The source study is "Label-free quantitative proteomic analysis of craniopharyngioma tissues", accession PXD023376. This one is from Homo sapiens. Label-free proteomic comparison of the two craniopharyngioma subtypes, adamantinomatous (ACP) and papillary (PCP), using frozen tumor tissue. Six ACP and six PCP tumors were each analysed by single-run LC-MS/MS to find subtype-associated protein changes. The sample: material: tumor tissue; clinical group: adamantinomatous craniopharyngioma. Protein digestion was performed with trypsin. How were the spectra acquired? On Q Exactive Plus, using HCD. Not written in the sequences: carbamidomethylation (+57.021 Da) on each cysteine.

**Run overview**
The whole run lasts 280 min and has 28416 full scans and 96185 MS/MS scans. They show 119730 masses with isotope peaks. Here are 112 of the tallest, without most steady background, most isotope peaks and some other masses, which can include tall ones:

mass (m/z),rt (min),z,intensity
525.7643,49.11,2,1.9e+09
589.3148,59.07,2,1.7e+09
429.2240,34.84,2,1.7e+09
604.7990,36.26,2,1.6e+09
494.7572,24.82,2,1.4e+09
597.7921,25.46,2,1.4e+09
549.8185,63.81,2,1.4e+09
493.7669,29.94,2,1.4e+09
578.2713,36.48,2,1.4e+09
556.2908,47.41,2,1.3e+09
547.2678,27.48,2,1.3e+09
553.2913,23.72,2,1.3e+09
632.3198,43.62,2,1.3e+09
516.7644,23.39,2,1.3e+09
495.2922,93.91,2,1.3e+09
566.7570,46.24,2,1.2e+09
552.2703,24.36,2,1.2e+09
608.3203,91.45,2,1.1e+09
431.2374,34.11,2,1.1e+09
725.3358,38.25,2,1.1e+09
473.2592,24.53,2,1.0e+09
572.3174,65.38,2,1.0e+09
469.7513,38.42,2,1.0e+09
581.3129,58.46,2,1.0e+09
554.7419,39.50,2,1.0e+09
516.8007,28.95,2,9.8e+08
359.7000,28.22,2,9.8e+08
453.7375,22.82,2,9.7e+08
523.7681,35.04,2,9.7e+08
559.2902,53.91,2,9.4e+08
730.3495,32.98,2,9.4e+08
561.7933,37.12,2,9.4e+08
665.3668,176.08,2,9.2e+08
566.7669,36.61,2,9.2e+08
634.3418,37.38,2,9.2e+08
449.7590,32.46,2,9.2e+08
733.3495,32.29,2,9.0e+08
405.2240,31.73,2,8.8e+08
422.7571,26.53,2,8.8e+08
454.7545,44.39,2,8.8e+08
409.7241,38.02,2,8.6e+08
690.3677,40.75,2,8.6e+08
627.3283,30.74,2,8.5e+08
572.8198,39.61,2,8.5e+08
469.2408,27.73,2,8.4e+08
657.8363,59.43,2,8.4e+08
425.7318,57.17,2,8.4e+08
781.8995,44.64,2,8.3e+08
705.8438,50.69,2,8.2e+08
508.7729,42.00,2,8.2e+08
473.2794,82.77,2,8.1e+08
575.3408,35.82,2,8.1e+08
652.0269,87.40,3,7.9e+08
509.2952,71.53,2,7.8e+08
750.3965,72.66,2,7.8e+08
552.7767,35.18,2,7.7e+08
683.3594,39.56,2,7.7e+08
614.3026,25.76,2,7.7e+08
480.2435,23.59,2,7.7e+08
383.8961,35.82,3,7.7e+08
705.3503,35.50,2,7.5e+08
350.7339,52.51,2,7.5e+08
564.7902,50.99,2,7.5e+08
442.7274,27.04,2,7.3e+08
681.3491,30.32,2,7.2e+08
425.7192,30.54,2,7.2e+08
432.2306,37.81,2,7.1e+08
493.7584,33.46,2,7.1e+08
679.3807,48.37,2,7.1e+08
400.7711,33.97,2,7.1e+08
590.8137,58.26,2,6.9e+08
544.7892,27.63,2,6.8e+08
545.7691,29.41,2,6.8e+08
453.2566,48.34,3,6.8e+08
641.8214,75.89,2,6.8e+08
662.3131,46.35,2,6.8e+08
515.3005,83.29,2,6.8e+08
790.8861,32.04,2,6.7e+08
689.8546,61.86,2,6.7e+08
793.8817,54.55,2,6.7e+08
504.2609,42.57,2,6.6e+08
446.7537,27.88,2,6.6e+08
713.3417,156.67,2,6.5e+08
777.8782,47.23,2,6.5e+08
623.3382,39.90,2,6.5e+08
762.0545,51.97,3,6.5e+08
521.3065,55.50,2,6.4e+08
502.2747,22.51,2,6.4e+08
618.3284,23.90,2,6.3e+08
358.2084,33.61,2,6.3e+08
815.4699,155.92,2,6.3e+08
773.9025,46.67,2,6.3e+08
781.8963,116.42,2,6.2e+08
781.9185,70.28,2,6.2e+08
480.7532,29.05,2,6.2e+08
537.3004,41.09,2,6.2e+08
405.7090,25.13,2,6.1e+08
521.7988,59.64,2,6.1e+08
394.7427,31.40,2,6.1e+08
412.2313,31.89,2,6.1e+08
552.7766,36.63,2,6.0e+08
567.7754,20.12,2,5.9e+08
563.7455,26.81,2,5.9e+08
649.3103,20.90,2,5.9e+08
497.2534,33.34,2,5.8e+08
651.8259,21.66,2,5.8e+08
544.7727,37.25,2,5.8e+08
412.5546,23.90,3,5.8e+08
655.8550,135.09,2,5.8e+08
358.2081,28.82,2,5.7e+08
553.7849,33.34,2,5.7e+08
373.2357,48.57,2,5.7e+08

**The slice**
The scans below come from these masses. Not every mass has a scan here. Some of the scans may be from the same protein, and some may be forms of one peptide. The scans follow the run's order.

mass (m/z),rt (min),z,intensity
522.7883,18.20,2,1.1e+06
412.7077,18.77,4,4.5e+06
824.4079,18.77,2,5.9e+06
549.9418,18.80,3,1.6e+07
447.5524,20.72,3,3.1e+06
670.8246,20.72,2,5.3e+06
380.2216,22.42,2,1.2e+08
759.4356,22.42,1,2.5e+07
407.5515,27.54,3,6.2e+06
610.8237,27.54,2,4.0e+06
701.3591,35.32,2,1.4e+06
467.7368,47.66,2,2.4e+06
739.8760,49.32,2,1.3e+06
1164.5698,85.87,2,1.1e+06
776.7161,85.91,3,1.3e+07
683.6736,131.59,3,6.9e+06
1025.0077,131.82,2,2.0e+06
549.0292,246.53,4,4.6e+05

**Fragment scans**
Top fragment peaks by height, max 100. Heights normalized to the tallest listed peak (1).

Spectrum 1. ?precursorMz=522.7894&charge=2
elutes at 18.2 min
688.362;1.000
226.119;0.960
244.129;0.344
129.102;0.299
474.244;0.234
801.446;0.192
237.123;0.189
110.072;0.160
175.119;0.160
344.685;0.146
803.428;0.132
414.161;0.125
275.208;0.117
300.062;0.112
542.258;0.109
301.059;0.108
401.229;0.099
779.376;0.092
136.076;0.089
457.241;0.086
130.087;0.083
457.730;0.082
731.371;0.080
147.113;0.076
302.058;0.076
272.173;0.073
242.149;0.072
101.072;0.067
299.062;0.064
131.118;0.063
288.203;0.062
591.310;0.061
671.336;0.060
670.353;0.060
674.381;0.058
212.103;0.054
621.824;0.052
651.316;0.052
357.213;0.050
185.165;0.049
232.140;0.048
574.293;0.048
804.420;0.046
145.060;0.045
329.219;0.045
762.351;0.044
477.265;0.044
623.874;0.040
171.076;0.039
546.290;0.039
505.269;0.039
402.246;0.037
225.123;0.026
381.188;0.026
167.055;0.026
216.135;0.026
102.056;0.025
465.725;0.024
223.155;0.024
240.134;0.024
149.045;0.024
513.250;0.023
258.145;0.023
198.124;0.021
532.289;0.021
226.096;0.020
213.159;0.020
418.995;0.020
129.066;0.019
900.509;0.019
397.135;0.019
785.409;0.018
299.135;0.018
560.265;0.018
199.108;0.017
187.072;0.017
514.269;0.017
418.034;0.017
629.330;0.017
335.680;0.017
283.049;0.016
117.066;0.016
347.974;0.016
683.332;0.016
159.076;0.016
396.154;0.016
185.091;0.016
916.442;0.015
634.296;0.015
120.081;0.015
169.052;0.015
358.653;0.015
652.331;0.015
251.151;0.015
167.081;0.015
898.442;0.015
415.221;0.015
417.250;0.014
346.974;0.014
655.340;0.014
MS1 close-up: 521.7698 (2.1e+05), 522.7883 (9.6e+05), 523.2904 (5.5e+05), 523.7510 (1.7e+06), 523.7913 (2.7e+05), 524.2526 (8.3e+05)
Sequences that fit:
- GSVLPNSDKK, probability 99%
Peak annotations:
688.362,y6
226.119,b3-18
244.129,b3
129.102,y1-18
801.446,y7
344.685,y6^2+
414.161,PNSD internal
275.208,y2
542.258,PNSDK internal
401.229,y7^2+
130.087,y1-17
147.113,y1
591.310,y5
671.336,y6-17
670.353,y6-18
212.103,PN internal
357.213,b4
185.165,VL-28 internal
145.060,b2
329.219,a4
477.265,y4
216.135,a3
213.159,VL internal
900.509,y8
299.135,PNS internal
514.269,precursor-17^2+
335.680,y6-18^2+
117.066,a2
655.340,b7

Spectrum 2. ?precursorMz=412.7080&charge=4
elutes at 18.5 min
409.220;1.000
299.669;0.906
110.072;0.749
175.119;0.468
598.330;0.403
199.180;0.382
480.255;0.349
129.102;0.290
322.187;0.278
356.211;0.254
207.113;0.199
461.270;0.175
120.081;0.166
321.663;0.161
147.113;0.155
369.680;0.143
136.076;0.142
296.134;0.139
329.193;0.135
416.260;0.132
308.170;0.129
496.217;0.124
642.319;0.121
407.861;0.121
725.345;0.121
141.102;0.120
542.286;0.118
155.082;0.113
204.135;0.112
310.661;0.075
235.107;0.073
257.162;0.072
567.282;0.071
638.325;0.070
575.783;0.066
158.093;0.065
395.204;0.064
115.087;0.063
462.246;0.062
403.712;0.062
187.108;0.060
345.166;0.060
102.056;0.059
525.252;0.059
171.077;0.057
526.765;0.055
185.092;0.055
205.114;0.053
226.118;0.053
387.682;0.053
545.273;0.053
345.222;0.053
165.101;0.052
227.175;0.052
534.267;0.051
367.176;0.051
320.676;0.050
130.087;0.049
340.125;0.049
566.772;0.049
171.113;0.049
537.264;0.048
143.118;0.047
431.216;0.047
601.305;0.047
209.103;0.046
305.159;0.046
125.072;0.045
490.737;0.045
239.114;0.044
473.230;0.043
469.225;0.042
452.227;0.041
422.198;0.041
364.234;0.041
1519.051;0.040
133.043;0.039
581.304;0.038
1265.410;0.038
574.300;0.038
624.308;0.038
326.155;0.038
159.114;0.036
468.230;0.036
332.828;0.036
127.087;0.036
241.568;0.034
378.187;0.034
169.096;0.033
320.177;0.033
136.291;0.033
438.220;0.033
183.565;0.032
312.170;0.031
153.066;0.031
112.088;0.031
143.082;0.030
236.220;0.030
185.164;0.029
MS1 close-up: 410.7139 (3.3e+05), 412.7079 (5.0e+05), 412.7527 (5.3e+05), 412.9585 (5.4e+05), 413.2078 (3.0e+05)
Sequences that fit:
- VAHSDKPGSTSTASFR, probability 99%
Peak annotations:
409.220,y3
110.072,H immonium
175.119,y1
480.255,y4
322.187,y2
120.081,F immonium
296.134,AHS internal
308.170,b3
310.661,b6-18^2+
638.325,b6
575.783,b12-18^2+
158.093,y1-17
395.204,b4
462.246,y4-18
525.252,b11-18^2+
205.114,y3^2+
340.125,HSD internal
171.113,b2
143.118,a2
431.216,b9-18^2+
305.159,y2-17
581.304,y5
326.155,y6-17^2+
112.088,R-17 immonium

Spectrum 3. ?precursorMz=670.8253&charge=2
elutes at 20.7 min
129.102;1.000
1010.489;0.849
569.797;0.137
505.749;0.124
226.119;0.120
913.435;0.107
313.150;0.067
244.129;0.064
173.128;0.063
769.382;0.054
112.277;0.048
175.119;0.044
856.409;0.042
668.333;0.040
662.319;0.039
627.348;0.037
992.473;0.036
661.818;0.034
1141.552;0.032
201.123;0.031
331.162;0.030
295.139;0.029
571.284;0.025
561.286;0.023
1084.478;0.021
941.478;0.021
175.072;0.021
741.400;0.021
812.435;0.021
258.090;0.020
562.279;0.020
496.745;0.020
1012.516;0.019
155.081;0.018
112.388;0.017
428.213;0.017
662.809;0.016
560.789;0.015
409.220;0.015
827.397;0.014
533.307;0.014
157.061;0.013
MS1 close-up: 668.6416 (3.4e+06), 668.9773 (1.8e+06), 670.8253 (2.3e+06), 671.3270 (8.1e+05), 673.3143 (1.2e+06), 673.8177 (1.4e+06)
Relative to scan 2, the neutral mass is about 307.17 Da lighter. The peaks in common include scan 2's y1 and y3. Shifted by that mass: scan 2's b6 to 331.162 (b3 here).
Sequences that fit:
- SDKPGSTSTASFR, probability 99%
Peak annotations:
1010.489,y10
569.797,y11^2+
505.749,y10^2+
913.435,y9
313.150,b3-18
244.129,DK internal
769.382,y7
175.119,y1
856.409,y8
668.333,y6
662.319,precursor-17^2+
992.473,y10-18
661.818,precursor-18^2+
331.162,b3
561.286,y11-17^2+
175.072,a2
496.745,y10-18^2+
155.081,PG internal
428.213,b4
560.789,y11-18^2+
409.220,y3

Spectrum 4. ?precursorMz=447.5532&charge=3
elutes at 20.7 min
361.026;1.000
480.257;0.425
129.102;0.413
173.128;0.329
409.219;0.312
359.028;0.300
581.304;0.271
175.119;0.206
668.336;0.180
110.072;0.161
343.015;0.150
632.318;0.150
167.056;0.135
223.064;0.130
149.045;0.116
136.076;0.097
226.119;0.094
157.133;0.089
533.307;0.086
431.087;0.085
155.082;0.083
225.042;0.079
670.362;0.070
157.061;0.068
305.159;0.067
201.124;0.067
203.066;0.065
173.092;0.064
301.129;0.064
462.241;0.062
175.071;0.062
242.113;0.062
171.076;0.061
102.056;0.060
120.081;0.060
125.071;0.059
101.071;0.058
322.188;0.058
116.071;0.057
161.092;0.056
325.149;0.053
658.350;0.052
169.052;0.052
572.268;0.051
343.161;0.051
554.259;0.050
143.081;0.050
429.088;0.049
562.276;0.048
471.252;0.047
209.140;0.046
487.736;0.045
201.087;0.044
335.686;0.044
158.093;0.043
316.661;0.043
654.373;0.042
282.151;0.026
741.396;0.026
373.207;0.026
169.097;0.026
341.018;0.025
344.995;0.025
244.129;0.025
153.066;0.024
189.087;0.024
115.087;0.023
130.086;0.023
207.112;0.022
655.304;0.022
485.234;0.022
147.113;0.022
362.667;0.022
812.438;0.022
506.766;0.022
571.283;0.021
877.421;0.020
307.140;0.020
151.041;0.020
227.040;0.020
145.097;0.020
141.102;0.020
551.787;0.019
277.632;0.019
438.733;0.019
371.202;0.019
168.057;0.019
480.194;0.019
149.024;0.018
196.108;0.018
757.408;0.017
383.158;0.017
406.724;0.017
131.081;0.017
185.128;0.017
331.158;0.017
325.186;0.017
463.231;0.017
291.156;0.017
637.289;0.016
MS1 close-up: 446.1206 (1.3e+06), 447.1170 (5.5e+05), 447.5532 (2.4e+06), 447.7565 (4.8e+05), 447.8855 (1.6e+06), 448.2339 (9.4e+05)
Same neutral mass as scan 3, in a different charge state and at about the same time. Shared peaks include scan 3's b3, y1, y3 and y6.
Sequences that fit:
- SDKPGSTSTASFR, probability 99%
Peak annotations:
480.257,y4
409.219,y3
581.304,y5
175.119,y1
668.336,y6
305.159,y2-17
203.066,b2
462.241,y4-18
175.071,a2
242.113,PGS internal
120.081,F immonium
322.188,y2
572.268,b6
343.161,PGST internal
554.259,b6-18
158.093,y1-17
282.151,y5-18^2+
655.304,b7-18
485.234,b5
277.632,b6-18^2+
196.108,y3-18^2+
331.158,b3
463.231,y4-17
291.156,y5^2+

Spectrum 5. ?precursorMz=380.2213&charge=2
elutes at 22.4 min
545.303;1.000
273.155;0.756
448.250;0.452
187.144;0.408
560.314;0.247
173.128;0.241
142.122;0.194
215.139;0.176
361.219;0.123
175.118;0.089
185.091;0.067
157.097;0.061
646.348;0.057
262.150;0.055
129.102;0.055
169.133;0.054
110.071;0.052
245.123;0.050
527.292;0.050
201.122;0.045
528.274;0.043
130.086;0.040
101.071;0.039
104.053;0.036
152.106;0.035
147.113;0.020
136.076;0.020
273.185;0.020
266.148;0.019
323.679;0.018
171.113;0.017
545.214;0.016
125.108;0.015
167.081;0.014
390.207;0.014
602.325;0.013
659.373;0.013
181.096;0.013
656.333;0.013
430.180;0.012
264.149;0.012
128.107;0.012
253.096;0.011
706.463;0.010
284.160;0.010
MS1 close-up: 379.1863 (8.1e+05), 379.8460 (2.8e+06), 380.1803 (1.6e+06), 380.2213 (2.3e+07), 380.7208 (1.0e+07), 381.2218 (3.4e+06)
Sequences that fit:
- TLPSVSR, probability 95%
Peak annotations:
545.303,y5
273.155,y5^2+
448.250,y4
187.144,a2
215.139,b2
361.219,y3
175.118,y1
185.091,PS internal
157.097,PS-28 internal
262.150,y2
245.123,y2-17
527.292,y5-18
528.274,y5-17
266.148,PSV-18 internal
167.081,PS-18 internal
264.149,y5-18^2+
284.160,PSV internal

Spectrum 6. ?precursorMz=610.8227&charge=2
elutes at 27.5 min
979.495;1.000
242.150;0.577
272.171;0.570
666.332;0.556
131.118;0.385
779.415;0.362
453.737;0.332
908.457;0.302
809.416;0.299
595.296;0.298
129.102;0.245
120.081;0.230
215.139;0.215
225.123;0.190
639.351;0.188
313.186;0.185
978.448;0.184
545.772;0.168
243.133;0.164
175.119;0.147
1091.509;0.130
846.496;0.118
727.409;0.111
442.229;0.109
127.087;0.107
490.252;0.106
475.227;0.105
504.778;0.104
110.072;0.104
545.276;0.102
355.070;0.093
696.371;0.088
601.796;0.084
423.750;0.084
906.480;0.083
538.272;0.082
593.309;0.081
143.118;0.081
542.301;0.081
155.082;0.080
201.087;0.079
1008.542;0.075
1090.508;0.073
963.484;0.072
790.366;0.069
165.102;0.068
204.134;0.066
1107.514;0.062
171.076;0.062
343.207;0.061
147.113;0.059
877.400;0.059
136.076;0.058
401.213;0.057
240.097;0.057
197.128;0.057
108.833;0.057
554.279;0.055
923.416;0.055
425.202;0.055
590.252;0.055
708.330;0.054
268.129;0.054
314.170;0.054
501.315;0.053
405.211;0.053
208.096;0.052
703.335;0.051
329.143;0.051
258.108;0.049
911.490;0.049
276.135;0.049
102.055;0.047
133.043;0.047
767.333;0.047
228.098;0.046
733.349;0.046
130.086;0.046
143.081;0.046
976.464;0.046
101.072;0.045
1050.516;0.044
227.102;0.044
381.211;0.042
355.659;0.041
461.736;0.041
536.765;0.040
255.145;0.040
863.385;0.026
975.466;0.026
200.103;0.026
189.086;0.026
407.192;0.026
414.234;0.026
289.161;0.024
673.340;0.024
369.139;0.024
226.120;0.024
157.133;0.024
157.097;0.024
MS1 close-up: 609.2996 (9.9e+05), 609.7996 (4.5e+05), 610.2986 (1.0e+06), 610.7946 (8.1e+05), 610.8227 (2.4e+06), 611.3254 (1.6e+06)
Sequences that fit:
- LQAEIAGHEPR, probability 99%
Peak annotations:
979.495,y9
242.150,b2
272.171,y2
666.332,y6
779.415,y7
908.457,y8
595.296,y5
215.139,EI-28 internal
225.123,b2-17
313.186,b3
545.772,y10-17^2+
243.133,EI internal
175.119,y1
442.229,b4
490.252,y9^2+
110.072,H immonium
545.276,y10-18^2+
538.272,y4
201.087,AE internal
401.213,y3
554.279,y10^2+
425.202,b4-17
314.170,AEI internal
329.143,QAE internal
102.055,E immonium
101.072,Q immonium
227.102,EP internal
255.145,y2-17
200.103,QA internal
414.234,a4

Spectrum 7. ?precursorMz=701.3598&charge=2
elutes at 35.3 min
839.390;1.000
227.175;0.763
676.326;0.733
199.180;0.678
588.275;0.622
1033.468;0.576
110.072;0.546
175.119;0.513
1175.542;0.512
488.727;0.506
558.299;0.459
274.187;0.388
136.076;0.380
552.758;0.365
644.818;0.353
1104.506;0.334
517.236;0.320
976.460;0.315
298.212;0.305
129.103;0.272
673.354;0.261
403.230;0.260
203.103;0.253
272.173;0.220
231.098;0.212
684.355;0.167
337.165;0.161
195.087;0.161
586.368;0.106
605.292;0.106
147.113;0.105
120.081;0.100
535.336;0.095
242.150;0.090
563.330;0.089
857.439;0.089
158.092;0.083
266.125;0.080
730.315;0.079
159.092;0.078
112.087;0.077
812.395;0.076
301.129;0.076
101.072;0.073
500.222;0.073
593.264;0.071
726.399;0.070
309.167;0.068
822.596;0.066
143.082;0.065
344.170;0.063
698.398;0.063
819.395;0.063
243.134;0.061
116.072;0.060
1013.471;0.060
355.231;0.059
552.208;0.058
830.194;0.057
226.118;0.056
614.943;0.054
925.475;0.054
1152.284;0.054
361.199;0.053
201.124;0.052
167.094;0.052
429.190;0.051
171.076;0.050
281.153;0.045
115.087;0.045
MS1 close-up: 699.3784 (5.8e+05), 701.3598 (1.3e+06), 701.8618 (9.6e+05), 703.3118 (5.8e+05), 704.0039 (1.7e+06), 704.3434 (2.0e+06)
Sequences that fit:
- LLAAGHYASDEVR, probability 99%
Peak annotations:
839.390,y7
227.175,b2
676.326,y6
199.180,a2
588.275,y11^2+
1033.468,y9
110.072,H immonium
175.119,y1
1175.542,y11
488.727,y8^2+
274.187,y2
136.076,Y immonium
552.758,y10^2+
644.818,y12^2+
1104.506,y10
517.236,y9^2+
298.212,b3
403.230,y3
337.165,AAGH internal
195.087,GH internal
605.292,y5
535.336,a6
563.330,b6
158.092,y1-17
266.125,AGH internal
112.087,R-17 immonium
301.129,HY internal
726.399,b7
143.082,AA internal
698.398,a7
167.094,GH-28 internal
429.190,AGHY internal
115.087,AA-28 internal

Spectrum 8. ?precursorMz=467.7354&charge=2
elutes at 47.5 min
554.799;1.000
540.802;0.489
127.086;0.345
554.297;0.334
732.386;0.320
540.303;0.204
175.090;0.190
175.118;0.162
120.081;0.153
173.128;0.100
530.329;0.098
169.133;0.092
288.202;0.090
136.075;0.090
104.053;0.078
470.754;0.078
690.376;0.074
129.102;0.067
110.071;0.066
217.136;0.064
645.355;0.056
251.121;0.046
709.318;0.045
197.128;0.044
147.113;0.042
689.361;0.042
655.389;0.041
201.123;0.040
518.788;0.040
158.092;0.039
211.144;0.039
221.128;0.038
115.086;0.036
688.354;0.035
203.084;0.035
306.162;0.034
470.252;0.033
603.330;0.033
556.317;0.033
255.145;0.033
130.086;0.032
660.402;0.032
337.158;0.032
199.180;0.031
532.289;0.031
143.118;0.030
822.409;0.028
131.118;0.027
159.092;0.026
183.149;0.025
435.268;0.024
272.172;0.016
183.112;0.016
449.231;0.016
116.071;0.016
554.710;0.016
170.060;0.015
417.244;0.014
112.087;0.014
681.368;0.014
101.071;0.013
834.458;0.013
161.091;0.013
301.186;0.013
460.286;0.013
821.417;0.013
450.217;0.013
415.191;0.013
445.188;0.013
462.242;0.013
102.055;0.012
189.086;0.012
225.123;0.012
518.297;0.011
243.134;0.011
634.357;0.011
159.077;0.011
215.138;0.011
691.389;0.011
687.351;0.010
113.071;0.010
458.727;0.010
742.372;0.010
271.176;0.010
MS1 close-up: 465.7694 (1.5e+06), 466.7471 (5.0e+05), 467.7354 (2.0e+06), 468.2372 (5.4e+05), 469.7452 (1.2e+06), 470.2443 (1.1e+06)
Sequences that fit:
- AMSDLELR, probability 99%
Peak annotations:
732.386,y6
175.090,a2
175.118,y1
530.329,y4
288.202,y2
104.053,M immonium
645.355,y5
158.092,y1-17
203.084,b2
417.244,y3
112.087,R-17 immonium
102.055,E immonium
458.727,precursor-18^2+
271.176,y2-17

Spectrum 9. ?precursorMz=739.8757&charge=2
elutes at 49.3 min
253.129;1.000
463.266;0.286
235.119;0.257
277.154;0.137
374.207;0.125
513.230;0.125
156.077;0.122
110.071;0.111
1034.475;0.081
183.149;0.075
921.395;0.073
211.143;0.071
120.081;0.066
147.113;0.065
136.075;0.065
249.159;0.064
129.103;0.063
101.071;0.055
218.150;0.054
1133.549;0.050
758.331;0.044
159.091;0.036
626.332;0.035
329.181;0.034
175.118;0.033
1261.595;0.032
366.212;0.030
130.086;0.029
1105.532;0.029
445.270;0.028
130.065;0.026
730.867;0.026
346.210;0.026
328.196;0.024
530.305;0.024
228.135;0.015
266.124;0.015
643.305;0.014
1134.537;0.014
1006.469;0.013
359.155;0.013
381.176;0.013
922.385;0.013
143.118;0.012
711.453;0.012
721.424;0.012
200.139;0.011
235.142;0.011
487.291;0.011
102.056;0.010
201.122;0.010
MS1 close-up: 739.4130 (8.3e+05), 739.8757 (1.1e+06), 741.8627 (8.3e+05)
Sequences that fit:
- EREIDDYIVQAK, probability 99%
Peak annotations:
1034.475,b8
921.395,b7
147.113,y1
136.075,Y immonium
129.103,y1-18
101.071,Q immonium
218.150,y2
1133.549,b9
758.331,b6
329.181,y3-17
1261.595,b10
130.086,y1-17
445.270,y4
730.867,precursor-18^2+
346.210,y3
328.196,y3-18
643.305,b5
721.424,y6
200.139,y2-18
102.056,a1
201.122,y2-17

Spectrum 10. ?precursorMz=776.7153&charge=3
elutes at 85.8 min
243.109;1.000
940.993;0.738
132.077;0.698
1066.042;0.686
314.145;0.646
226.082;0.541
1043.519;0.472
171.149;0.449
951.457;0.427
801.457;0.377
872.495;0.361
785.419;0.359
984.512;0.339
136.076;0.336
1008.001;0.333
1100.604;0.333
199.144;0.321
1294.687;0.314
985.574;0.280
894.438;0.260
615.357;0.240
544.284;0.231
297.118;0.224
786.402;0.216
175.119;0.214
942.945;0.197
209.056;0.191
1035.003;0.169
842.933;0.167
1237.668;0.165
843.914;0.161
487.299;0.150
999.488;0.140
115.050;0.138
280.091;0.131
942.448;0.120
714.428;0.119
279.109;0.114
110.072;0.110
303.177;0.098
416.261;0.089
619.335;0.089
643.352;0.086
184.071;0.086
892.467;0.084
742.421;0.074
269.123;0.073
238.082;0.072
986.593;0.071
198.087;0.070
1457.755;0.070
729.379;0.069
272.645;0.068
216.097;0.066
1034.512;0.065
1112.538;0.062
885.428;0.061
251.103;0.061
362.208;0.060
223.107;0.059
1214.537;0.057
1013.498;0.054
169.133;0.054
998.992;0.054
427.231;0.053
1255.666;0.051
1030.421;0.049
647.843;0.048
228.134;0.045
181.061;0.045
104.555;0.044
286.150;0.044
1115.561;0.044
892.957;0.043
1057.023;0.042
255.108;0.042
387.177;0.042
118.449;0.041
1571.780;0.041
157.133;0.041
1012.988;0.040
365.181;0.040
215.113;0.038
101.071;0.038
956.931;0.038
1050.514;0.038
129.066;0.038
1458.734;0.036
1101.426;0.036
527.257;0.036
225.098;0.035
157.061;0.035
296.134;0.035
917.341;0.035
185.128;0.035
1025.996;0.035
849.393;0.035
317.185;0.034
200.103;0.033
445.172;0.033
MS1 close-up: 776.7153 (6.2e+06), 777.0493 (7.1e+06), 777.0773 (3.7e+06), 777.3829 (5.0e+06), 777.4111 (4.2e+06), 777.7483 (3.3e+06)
Sequences that fit:
- NQALNTDNYGHDLASVQALQR, probability 99%
Peak annotations:
243.109,b2
314.145,b3
226.082,b2-17
1043.519,y19^2+
951.457,y17^2+
801.457,y7
872.495,y8
136.076,Y immonium
1008.001,y18^2+
1100.604,y10
1294.687,y12
985.574,y9
894.438,y16^2+
615.357,y5
297.118,b3-17
786.402,y14^2+
175.119,y1
942.945,y17-17^2+
1035.003,y19-17^2+
1237.668,y11
843.914,y15^2+
487.299,y4
999.488,y18-17^2+
942.448,y17-18^2+
714.428,y6
110.072,H immonium
303.177,y2
416.261,y3
619.335,y11^2+
198.087,NT-18 internal
1457.755,y13
729.379,y13^2+
216.097,NT internal
1034.512,y19-18^2+
885.428,y16-18^2+
998.992,y18-18^2+
427.231,b4
647.843,y12^2+
228.134,LN internal
286.150,a3
1571.780,y14
157.133,AL-28 internal
215.113,a2
101.071,Q immonium
225.098,b2-18
296.134,b3-18
185.128,AL internal
200.103,QA internal

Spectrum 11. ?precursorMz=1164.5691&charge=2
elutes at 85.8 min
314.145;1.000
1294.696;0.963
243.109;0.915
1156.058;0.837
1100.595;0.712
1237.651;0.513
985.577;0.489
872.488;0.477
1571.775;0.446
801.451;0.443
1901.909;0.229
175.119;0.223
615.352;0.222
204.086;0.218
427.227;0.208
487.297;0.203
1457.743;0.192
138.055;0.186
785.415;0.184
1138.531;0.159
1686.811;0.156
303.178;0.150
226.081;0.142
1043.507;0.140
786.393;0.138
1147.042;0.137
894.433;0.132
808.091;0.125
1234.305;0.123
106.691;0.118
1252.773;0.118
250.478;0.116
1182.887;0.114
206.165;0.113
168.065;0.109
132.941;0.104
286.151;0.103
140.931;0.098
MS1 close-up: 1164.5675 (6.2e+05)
Same neutral mass as scan 10, in a different charge state and at about the same time. Shared peaks include that scan's y10, y11, y12, y13, y14, y14^2+, y16^2+ and y19^2+.
Sequences that fit:
- NQALNTDNYGHDLASVQALQR, probability 99%
Peak annotations:
314.145,b3
1294.696,y12
243.109,b2
1156.058,precursor-17^2+
1100.595,y10
1237.651,y11
985.577,y9
872.488,y8
1571.775,y14
801.451,y7
1901.909,y17
175.119,y1
615.352,y5
427.227,b4
487.297,y4
1457.743,y13
1686.811,y15
303.178,y2
226.081,b2-17
1043.507,y19^2+
786.393,y14^2+
894.433,y16^2+
286.151,a3

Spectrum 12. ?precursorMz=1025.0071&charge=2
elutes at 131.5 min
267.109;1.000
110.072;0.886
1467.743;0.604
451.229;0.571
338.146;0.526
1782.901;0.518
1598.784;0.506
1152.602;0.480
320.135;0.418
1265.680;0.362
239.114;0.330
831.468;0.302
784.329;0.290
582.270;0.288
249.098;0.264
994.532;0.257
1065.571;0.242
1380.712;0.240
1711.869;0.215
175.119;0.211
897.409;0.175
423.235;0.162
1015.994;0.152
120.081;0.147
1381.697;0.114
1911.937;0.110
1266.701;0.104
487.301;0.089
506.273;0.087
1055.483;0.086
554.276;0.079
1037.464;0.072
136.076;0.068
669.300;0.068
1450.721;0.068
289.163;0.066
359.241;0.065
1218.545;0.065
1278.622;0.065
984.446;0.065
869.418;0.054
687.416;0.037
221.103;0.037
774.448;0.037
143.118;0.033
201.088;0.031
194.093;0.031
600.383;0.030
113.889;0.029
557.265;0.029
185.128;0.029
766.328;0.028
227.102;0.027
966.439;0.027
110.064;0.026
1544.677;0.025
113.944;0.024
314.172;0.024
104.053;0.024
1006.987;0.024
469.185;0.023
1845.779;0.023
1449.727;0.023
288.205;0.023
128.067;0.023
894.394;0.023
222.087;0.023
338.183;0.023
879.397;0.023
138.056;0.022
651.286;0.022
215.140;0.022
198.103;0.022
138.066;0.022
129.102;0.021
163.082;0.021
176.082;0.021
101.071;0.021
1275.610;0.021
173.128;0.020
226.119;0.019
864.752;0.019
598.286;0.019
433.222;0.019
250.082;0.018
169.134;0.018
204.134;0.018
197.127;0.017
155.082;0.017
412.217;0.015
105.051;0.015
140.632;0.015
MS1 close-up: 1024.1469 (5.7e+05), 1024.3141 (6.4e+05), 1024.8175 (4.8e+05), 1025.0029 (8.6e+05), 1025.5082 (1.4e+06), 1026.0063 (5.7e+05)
Sequences that fit:
- HEALMSDLSAYGSSIQALR, probability 99%
Peak annotations:
267.109,b2
110.072,H immonium
1467.743,y14
451.229,b4
338.146,b3
1782.901,y17
1598.784,y15
1152.602,y11
320.135,b3-18
1265.680,y12
239.114,a2
831.468,y8
784.329,b7
582.270,b5
249.098,b2-18
994.532,y9
1065.571,y10
1380.712,y13
1711.869,y16
175.119,y1
897.409,b8
423.235,a4
1015.994,precursor-18^2+
1911.937,y18
487.301,y4
1055.483,b10
554.276,a5
1037.464,b10-18
136.076,Y immonium
669.300,b6
1450.721,y14-17
359.241,y3
1218.545,b11
984.446,b9
869.418,a8
687.416,y6
774.448,y7
201.088,EA internal
600.383,y5
185.128,AL internal
966.439,b9-18
314.172,EAL internal
104.053,M immonium
1449.727,y14-18
288.205,y2
879.397,b8-18
651.286,b6-18
101.071,Q immonium
433.222,b4-18

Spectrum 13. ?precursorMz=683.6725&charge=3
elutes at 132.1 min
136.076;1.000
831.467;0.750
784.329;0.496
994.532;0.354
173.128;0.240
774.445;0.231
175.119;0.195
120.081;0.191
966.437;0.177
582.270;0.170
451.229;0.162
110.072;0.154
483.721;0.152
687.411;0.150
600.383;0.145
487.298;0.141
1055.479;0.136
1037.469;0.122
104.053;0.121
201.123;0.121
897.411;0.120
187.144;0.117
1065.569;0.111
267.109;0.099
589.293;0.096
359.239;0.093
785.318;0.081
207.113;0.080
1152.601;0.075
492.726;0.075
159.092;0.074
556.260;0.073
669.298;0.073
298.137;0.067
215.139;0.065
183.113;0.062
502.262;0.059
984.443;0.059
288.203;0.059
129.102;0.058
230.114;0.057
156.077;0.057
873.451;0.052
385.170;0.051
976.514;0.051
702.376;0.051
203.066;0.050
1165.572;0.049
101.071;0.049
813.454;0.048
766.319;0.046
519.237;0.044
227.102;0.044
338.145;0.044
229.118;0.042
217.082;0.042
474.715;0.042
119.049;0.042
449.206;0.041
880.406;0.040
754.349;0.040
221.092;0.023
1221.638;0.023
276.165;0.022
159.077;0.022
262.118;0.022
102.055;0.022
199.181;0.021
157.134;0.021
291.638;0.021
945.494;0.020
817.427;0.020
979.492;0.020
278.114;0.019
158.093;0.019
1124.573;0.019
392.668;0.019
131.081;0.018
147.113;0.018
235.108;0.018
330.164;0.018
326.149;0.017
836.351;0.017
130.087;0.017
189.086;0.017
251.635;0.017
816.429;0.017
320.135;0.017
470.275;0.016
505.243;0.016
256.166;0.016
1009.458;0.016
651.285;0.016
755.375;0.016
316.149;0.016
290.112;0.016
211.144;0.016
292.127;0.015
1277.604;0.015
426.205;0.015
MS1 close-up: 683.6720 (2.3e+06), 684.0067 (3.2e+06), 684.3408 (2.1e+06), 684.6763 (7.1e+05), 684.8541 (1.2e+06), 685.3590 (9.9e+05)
Same neutral mass as scan 12, at another charge. Shared peaks include scan 12's y4, y5, y6, y7, y8, y9, y10 and y11.
Sequences that fit:
- HEALMSDLSAYGSSIQALR, probability 99%
Peak annotations:
136.076,Y immonium
831.467,y8
784.329,b7
994.532,y9
173.128,LS-28 internal
774.445,y7
175.119,y1
966.437,b9-18
582.270,b5
451.229,b4
110.072,H immonium
483.721,b9-18^2+
687.411,y6
600.383,y5
487.298,y4
1055.479,b10
1037.469,b10-18
104.053,M immonium
201.123,LS internal
897.411,b8
1065.569,y10
267.109,b2
359.239,y3
207.113,AY-28 internal
1152.601,y11
492.726,b9^2+
669.298,b6
298.137,SDL-18 internal
183.113,LS-18 internal
984.443,b9
288.203,y2
976.514,y9-18
203.066,SD internal
101.071,Q immonium
813.454,y8-18
766.319,b7-18
519.237,b10-18^2+
338.145,b3
229.118,DL internal
449.206,b8^2+
221.092,YG internal
159.077,SA internal
102.055,E immonium
291.638,b5^2+
158.093,y1-17
392.668,b7^2+
131.081,SA-28 internal
235.108,AY internal
326.149,b6-18^2+
320.135,b3-18
470.275,y4-17
651.285,b6-18
316.149,SDL internal
292.127,AYG internal

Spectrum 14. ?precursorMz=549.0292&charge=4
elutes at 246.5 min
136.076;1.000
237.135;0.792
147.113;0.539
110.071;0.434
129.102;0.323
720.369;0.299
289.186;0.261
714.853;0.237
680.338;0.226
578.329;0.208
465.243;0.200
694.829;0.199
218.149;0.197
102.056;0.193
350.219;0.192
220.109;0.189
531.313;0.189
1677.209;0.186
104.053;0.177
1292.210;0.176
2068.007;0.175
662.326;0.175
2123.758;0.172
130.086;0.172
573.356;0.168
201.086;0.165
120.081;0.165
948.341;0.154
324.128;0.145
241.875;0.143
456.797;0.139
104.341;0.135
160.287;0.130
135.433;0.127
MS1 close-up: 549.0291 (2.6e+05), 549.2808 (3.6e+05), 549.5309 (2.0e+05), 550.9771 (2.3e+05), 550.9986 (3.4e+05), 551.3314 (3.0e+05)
Sequences that fit:
- VHLDIQVGEHANDYAEIAAK, probability 99%
Peak annotations:
136.076,Y immonium
237.135,b2
147.113,y1
110.071,H immonium
129.102,y1-18
289.186,y3
714.853,b13^2+
578.329,b5
465.243,b4
694.829,y13^2+
218.149,y2
102.056,E immonium
350.219,b3
531.313,y5
130.086,y1-17
201.086,AE internal
324.128,GEH internal

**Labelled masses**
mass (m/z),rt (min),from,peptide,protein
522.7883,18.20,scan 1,GSVLPNSDKK,SCP2
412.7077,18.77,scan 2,VAHSDKPGSTSTASFR,VAPA
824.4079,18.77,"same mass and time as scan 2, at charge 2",VAHSDKPGSTSTASFR,VAPA
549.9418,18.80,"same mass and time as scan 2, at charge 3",VAHSDKPGSTSTASFR,VAPA
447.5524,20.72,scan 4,SDKPGSTSTASFR,VAPA
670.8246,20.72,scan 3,SDKPGSTSTASFR,VAPA
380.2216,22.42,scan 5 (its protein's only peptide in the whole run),TLPSVSR,GASK1B (rests on one peptide)
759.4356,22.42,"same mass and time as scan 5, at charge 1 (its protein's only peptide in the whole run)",TLPSVSR,GASK1B (rests on one peptide)
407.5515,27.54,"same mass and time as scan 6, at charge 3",LQAEIAGHEPR,SPTAN1
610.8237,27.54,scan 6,LQAEIAGHEPR,SPTAN1
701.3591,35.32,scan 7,LLAAGHYASDEVR,SPTAN1
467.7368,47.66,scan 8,AMSDLELR,AVP
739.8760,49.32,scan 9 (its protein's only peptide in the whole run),EREIDDYIVQAK,REEP3 (rests on one peptide)
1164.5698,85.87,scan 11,NQALNTDNYGHDLASVQALQR,SPTAN1
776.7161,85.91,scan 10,NQALNTDNYGHDLASVQALQR,SPTAN1
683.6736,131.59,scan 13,HEALMSDLSAYGSSIQALR,SPTAN1
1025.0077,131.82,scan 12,HEALMSDLSAYGSSIQALR,SPTAN1
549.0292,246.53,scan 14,VHLDIQVGEHANDYAEIAAK,TMED9

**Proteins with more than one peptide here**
- Scans 2, 3 and 4: 2 peptides of Vesicle-associated membrane protein-associated protein A (VAPA, Q9P0L0). These scans cover residues 206-221 of its 249 residues.
- Scans 6, 7, 10, 11, 12 and 13: 4 peptides of Spectrin alpha chain, non-erythrocytic 1 (SPTAN1, Q13813). These scans cover residues 427-439, 829-839, 932-950 and 1253-1273 of its 2472 residues.